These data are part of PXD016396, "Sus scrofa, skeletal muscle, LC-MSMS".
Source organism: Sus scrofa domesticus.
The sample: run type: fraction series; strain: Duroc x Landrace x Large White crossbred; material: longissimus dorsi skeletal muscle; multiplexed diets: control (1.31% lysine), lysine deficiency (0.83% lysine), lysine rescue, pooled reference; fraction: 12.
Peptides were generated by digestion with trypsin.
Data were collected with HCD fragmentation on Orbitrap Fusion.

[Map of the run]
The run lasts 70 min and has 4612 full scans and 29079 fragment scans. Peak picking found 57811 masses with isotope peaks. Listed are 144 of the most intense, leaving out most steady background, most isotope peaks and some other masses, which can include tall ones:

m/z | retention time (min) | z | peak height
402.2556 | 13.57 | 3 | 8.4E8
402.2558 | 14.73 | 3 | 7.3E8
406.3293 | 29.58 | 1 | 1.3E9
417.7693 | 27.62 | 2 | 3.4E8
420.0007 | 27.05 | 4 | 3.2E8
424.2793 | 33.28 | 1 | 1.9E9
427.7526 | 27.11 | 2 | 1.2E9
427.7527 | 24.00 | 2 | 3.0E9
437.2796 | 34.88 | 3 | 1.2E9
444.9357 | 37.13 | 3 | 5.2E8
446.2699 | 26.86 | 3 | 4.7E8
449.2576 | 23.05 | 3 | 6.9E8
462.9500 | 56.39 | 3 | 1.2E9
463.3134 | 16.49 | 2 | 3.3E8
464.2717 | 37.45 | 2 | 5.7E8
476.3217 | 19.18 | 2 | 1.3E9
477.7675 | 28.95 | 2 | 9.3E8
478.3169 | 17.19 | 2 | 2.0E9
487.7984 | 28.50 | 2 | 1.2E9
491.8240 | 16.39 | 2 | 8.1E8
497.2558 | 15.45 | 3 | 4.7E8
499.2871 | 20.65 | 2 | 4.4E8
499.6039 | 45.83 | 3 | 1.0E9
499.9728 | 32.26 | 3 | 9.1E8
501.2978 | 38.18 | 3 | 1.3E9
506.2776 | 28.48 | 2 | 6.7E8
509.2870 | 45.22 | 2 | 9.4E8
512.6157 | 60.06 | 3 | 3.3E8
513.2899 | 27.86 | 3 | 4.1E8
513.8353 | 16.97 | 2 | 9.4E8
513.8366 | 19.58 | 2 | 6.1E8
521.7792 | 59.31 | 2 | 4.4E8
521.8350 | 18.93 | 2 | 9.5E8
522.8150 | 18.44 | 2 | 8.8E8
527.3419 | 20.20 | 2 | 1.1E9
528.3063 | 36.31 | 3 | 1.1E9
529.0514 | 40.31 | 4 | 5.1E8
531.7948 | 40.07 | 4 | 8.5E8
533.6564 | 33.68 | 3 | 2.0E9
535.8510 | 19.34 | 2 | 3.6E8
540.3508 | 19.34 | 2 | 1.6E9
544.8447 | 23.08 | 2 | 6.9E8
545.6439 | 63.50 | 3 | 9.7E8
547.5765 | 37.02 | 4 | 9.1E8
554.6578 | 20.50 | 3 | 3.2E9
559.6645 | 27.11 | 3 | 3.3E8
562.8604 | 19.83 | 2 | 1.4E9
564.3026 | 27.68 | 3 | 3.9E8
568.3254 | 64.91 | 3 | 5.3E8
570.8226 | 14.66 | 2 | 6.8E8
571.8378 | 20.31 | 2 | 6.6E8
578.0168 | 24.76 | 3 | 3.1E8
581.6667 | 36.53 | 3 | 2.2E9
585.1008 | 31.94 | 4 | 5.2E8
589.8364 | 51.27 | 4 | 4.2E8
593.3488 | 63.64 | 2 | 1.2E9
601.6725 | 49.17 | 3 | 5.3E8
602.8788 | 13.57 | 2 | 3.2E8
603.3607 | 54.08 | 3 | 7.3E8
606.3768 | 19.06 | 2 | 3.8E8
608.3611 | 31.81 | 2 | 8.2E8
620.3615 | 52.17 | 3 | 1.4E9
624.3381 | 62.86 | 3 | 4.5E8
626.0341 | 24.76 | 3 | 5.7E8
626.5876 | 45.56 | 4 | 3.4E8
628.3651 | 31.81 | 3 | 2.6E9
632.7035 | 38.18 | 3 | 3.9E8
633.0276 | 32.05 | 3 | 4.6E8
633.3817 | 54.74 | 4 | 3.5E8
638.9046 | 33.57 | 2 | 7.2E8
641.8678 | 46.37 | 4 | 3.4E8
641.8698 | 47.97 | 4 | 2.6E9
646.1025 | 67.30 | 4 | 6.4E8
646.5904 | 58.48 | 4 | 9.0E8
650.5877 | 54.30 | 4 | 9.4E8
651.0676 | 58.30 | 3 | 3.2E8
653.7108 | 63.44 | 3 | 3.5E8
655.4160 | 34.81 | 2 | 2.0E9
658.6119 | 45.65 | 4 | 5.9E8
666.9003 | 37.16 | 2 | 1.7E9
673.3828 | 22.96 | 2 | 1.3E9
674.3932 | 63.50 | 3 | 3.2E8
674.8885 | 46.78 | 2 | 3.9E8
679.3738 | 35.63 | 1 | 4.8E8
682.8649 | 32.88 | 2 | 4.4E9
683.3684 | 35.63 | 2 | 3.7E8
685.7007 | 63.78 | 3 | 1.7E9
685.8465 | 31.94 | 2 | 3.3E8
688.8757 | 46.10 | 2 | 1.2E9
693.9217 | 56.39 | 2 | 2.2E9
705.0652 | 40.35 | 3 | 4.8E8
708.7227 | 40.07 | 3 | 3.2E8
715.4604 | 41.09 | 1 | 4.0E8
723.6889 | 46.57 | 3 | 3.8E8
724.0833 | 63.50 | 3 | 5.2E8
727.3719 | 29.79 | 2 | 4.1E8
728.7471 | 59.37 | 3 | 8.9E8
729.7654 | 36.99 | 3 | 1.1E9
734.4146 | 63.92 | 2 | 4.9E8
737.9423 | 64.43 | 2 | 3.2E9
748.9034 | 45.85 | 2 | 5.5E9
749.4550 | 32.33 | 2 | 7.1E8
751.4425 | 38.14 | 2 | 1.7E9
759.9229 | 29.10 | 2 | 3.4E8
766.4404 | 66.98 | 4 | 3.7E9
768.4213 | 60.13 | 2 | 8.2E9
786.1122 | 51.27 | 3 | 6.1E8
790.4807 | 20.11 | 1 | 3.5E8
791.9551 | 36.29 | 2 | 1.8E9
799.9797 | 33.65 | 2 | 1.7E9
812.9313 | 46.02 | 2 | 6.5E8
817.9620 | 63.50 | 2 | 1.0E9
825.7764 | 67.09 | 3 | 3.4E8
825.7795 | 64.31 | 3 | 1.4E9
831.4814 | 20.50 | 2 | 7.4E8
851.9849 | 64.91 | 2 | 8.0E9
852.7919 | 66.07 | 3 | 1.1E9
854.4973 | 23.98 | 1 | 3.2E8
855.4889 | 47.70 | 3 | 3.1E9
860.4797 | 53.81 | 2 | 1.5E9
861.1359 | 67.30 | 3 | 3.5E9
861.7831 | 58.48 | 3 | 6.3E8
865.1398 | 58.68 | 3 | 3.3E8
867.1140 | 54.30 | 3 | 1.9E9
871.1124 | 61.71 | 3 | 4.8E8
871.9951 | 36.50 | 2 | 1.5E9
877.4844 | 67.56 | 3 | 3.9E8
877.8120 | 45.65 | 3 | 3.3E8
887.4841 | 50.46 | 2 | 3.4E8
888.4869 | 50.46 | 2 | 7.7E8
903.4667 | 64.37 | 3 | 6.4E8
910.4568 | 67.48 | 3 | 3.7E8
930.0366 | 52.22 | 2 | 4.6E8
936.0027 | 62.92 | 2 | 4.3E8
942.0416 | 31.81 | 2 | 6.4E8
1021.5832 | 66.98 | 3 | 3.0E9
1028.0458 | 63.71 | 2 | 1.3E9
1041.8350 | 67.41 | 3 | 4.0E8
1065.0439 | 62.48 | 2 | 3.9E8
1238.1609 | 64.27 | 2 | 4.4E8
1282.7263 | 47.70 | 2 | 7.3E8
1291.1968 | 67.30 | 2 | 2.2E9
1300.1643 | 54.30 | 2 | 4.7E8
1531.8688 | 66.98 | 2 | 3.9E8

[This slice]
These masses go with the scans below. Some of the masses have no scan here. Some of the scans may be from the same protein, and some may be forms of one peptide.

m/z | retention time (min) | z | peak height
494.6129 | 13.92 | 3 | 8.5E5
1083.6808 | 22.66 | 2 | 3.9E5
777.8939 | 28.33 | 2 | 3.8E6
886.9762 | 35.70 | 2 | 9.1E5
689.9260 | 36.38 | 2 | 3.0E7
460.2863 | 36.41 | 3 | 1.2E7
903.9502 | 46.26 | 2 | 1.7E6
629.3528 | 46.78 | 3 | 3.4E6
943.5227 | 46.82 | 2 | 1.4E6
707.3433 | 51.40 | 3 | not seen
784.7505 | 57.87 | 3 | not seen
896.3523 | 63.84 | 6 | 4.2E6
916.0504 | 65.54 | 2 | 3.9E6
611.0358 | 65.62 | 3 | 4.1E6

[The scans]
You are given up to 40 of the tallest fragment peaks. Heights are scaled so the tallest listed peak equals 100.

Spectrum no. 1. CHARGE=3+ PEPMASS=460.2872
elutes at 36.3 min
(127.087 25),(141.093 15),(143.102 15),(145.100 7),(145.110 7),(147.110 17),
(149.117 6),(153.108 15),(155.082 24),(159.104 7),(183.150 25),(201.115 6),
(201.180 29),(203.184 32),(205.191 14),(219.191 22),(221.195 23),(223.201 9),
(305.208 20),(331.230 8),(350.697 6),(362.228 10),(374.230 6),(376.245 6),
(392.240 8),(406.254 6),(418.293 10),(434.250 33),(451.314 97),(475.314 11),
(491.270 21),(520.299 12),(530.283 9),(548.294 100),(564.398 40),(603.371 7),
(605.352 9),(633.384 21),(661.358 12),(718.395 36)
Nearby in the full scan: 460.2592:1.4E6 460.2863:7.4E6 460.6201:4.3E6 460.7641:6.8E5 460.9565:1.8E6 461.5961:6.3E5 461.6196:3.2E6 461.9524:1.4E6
Peptide matches:
1) (+304.21)-EGGLGPLK(+304.21) - 0.98
Fragment annotation: 127.09 internal GP-CO; 155.08 internal GP; 305.21 whole tag; 331.23 y3++; 406.25 a1; 434.25 b1; 451.31 y1; 491.27 b2; 520.30 a3; 530.28 b3-H2O; 548.29 b3; 564.40 y2; 718.40 b5

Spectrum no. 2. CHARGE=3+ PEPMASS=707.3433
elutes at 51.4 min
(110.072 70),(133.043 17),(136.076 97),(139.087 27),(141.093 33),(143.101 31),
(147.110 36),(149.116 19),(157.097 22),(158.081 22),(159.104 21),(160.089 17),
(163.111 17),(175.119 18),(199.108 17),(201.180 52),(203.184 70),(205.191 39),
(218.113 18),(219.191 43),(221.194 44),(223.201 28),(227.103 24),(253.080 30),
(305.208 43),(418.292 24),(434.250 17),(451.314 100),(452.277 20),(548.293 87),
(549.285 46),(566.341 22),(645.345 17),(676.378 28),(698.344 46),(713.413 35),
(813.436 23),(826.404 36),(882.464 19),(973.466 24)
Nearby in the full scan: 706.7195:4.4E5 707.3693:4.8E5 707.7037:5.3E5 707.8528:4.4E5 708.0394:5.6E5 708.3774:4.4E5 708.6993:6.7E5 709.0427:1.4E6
Peptide matches:
1) (+304.21)-FMDQHPEMDFSK(+304.21) - 0.90
Fragment annotation: 110.07 imm(H); 451.31 y1; 452.28 b1; 698.34 b3; 826.40 b4

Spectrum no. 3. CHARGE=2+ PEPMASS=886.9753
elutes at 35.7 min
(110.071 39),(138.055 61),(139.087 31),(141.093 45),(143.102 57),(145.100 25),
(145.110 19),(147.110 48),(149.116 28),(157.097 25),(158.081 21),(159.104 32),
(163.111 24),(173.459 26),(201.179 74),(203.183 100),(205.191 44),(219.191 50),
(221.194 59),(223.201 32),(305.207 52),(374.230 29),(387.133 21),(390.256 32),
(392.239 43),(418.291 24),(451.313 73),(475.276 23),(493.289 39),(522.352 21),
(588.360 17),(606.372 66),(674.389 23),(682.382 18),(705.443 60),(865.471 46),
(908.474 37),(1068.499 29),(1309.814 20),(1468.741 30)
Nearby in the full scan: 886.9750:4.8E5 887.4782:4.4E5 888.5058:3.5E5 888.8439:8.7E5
Peptide matches:
1) (+304.21)-STLVC(+57.02)PEC(+57.02)AK(+304.21) - 0.99
Fragment annotation: 387.13 internal C(+57.02)PE; 392.24 b1; 451.31 y1; 475.28 b2-H2O; 493.29 b2; 522.35 y2; 588.36 b3-H2O; 606.37 b3; 682.38 y3; 705.44 b4; 865.47 b5; 908.47 y5; 1068.50 y6

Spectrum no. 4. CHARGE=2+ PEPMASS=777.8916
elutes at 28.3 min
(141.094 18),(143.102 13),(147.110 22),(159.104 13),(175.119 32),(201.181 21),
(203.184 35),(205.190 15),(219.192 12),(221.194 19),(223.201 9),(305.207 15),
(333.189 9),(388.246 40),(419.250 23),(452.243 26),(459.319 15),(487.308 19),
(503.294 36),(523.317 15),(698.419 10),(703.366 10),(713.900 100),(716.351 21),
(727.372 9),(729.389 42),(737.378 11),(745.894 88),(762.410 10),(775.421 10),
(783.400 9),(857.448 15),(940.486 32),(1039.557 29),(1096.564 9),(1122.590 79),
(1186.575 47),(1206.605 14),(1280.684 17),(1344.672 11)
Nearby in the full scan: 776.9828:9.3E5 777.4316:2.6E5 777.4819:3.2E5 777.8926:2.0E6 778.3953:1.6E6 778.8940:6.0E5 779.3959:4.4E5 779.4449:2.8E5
Peptide matches:
1) (+304.21)-NLQDAM(+15.99)QVC(+57.02)R - 0.90
Fragment annotation: 175.12 y1; 419.25 b1; 716.35 y6-CH4SO; 775.42 b4

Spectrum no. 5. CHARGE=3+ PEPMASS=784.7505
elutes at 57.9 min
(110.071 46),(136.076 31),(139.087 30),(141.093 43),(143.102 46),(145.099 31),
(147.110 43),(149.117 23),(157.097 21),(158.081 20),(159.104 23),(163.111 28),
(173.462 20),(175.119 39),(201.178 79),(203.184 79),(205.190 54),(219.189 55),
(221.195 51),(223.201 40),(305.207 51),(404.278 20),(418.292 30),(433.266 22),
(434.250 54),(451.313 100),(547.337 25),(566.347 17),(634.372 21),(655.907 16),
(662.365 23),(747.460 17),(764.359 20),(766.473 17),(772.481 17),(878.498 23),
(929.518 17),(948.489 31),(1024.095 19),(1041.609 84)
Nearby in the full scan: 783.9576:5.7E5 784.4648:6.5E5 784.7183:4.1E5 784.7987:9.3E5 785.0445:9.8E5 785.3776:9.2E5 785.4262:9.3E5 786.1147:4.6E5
Peptide matches:
1) (+304.21)-QVEGTEFQSIYSLDK(+304.21) - 0.60
2) (+304.21)-ELSLAGNLLDDRGM(+15.99)TALSR - 0.10
Fragment annotation under the best match: 136.08 imm(Y); 433.27 b1; 451.31 y1; 566.35 y2; 766.47 y4; 929.52 y5; 948.49 b6

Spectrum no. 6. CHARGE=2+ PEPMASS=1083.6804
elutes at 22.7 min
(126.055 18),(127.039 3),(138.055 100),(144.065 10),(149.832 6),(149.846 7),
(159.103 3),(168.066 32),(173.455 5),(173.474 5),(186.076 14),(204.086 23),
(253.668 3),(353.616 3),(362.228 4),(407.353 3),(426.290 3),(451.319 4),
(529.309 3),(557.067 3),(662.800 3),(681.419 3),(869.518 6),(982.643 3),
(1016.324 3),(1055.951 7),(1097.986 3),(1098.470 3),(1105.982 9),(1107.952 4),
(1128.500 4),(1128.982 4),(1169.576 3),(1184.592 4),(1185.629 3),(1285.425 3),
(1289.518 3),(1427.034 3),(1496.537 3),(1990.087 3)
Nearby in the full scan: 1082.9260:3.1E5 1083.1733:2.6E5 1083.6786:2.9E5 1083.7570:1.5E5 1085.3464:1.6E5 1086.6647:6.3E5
Peptide matches: unassigned

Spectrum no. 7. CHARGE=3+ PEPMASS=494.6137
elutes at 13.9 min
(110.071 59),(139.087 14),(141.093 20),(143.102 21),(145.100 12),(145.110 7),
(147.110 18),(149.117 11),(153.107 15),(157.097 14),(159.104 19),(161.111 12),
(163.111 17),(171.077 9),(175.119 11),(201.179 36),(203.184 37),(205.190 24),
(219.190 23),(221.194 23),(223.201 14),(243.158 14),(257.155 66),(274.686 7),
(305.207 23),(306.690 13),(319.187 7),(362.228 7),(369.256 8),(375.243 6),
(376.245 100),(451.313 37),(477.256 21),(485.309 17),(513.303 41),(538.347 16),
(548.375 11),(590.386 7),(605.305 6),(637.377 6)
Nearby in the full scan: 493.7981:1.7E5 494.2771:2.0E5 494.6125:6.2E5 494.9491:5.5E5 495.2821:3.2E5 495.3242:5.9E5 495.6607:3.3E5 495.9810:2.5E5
Peptide matches:
1) (+304.21)-AHVATC(+57.02)SK(+304.21) - 0.95
Fragment annotation: 110.07 imm(H); 257.16 b2++; 305.21 whole tag; 306.69 b3++; 376.25 b1; 451.31 y1; 485.31 a2; 513.30 b2; 538.35 y2

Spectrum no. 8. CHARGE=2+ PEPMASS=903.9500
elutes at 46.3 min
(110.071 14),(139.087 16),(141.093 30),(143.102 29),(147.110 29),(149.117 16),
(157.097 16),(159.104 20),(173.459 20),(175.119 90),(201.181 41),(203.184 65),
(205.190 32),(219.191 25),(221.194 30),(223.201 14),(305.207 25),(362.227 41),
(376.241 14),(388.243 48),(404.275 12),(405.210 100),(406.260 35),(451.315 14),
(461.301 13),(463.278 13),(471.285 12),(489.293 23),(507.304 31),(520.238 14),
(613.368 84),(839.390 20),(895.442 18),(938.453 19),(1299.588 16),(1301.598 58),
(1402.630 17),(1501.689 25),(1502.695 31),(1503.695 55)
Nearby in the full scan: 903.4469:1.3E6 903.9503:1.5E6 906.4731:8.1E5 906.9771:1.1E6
Peptide matches:
1) (+304.21)-GMGLAC(+57.02)GQDPELVR - 0.60
Fragment annotation: 175.12 y1; 362.23 b1; 613.37 y5; 895.44 prec-NH3++; 1402.63 b11-H2O

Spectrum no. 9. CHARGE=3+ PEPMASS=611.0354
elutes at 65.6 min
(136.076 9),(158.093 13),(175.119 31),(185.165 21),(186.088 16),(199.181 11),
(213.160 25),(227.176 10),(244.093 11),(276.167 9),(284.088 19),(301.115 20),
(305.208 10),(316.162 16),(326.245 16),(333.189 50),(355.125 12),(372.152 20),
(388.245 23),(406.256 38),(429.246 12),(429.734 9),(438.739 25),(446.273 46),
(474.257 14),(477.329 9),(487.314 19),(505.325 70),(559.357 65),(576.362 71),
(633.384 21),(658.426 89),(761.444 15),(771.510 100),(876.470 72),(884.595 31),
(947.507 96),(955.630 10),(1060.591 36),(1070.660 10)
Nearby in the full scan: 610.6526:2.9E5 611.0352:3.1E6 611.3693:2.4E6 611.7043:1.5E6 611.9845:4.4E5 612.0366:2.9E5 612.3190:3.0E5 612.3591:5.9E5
Peptide matches:
1) (+304.21)-TVAGQDAIIVLLGTR - 0.99
Fragment annotation: 158.09 y1-NH3; 175.12 y1; 185.17 internal IV-CO; 186.09 internal GQ; 199.18 internal II-CO; 213.16 internal IV; 227.18 internal II; 244.09 internal QD; 276.17 y2; 301.12 internal GQD; 316.16 y3-NH3; 326.25 internal IIV; 333.19 y3; 372.15 internal AGQD; 406.26 b1; 429.25 y4-NH3; 446.27 y4; 477.33 a2; 487.31 b2-H2O; 505.33 b2; 559.36 y5; 576.36 b3; 633.38 b4; 658.43 y6; 761.44 b5; 771.51 y7; 876.47 b6; 884.60 y8; 947.51 b7; 955.63 y9; 1060.59 b8; 1070.66 y10

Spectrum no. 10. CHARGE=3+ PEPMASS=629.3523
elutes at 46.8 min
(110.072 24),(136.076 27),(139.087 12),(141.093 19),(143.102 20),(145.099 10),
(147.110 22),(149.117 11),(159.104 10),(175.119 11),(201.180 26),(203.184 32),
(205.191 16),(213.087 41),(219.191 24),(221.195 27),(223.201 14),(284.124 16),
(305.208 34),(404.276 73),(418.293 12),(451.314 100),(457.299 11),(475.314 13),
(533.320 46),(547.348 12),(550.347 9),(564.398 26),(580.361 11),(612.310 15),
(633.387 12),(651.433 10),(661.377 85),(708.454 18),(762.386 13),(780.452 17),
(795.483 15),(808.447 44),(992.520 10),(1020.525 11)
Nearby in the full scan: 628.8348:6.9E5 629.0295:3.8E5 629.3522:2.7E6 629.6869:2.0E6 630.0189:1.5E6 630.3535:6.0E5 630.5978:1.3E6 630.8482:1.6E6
Peptide matches:
1) (+304.21)-VEQFPDASGSLK(+304.21) - 0.99
Fragment annotation: 213.09 internal PD; 284.12 internal PDA; 404.28 b1; 451.31 y1; 533.32 b2; 564.40 y2; 633.39 a3; 651.43 y3; 661.38 b3; 708.45 y4; 780.45 a4; 795.48 y5; 808.45 b4; 1020.53 b6

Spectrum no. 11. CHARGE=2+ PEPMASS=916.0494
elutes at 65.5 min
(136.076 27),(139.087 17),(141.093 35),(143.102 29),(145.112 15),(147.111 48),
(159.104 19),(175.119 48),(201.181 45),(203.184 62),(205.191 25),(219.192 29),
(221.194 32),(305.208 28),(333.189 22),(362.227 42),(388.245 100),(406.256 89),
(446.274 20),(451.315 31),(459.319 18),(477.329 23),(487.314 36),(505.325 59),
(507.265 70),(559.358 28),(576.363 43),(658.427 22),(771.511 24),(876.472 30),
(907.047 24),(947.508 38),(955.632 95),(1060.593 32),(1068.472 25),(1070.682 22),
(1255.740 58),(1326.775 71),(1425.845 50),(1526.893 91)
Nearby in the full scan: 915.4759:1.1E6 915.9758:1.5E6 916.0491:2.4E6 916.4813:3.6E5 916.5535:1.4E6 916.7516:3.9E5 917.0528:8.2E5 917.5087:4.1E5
Same neutral mass as scan 9, in a different charge state and at about the same time. Shared peaks include scan 9's b8, y1, y3, y4, y5, y6, y7 and y9.
Peptide matches:
1) (+304.21)-TVAGQDAIIVLLGTR - 0.99
Fragment annotation: 175.12 y1; 333.19 y3; 406.26 b1; 446.27 y4; 477.33 a2; 487.31 b2-H2O; 505.33 b2; 559.36 y5; 576.36 b3; 658.43 y6; 771.51 y7; 876.47 b6; 907.05 prec-H2O++; 947.51 b7; 955.63 y9; 1060.59 b8; 1255.74 y12; 1326.78 y13; 1425.85 y14

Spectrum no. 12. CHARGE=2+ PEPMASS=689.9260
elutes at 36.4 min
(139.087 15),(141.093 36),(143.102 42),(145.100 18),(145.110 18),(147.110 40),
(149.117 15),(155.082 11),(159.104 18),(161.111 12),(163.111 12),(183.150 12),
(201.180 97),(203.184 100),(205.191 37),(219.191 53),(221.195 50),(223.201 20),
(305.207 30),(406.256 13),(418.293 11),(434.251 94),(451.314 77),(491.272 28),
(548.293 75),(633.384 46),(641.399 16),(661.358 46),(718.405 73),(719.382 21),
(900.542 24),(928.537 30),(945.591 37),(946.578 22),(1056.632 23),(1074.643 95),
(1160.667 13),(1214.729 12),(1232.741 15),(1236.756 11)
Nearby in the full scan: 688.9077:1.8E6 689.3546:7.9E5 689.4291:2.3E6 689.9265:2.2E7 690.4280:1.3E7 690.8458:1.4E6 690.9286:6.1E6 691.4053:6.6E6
The same neutral mass as scan 1, in a different charge state and at about the same time. Recurring here: that scan's b1, b2, b3 and y1.
Peptide matches:
1) (+304.21)-EGGLGPLK(+304.21) - 0.95
Fragment annotation: 305.21 whole tag; 406.26 a1; 434.25 b1; 451.31 y1; 491.27 b2; 548.29 b3; 900.54 a7; 928.54 b7; 945.59 y7

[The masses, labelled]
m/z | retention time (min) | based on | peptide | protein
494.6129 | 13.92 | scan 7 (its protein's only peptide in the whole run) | (+304.21)-AHVATC(+57.02)SK(+304.21) | RNF114 (rests on one peptide)
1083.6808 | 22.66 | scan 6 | unlabelled | -
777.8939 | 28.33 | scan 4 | (+304.21)-NLQDAM(+15.99)QVC(+57.02)R | T-complex protein 1 subunit gamma (A0A480WDC3)
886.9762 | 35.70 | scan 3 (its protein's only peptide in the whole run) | (+304.21)-STLVC(+57.02)PEC(+57.02)AK(+304.21) | USP4 (rests on one peptide)
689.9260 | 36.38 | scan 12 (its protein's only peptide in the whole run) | (+304.21)-EGGLGPLK(+304.21) | PRDX2 (rests on one peptide)
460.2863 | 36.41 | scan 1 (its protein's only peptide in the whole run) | (+304.21)-EGGLGPLK(+304.21) | PRDX2 (rests on one peptide)
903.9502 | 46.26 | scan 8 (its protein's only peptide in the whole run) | (+304.21)-GMGLAC(+57.02)GQDPELVR (uncertain) | DPYD, if the peptide is right (rests on one peptide)
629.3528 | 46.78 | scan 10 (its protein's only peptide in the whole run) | (+304.21)-VEQFPDASGSLK(+304.21) | ALPK3 (rests on one peptide)
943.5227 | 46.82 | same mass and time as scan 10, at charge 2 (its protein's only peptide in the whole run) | (+304.21)-VEQFPDASGSLK(+304.21) | ALPK3 (rests on one peptide)
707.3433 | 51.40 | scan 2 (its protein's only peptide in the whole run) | (+304.21)-FMDQHPEMDFSK(+304.21) | NUDC (rests on one peptide)
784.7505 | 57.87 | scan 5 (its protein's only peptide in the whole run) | (+304.21)-QVEGTEFQSIYSLDK(+304.21) (uncertain) | Large ribosomal subunit protein mL62 (W5IDC0), if the peptide is right (rests on one peptide)
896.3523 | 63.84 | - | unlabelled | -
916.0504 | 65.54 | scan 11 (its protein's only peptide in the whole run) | (+304.21)-TVAGQDAIIVLLGTR | BLVRB (rests on one peptide)
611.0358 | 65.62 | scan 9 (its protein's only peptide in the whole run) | (+304.21)-TVAGQDAIIVLLGTR | BLVRB (rests on one peptide)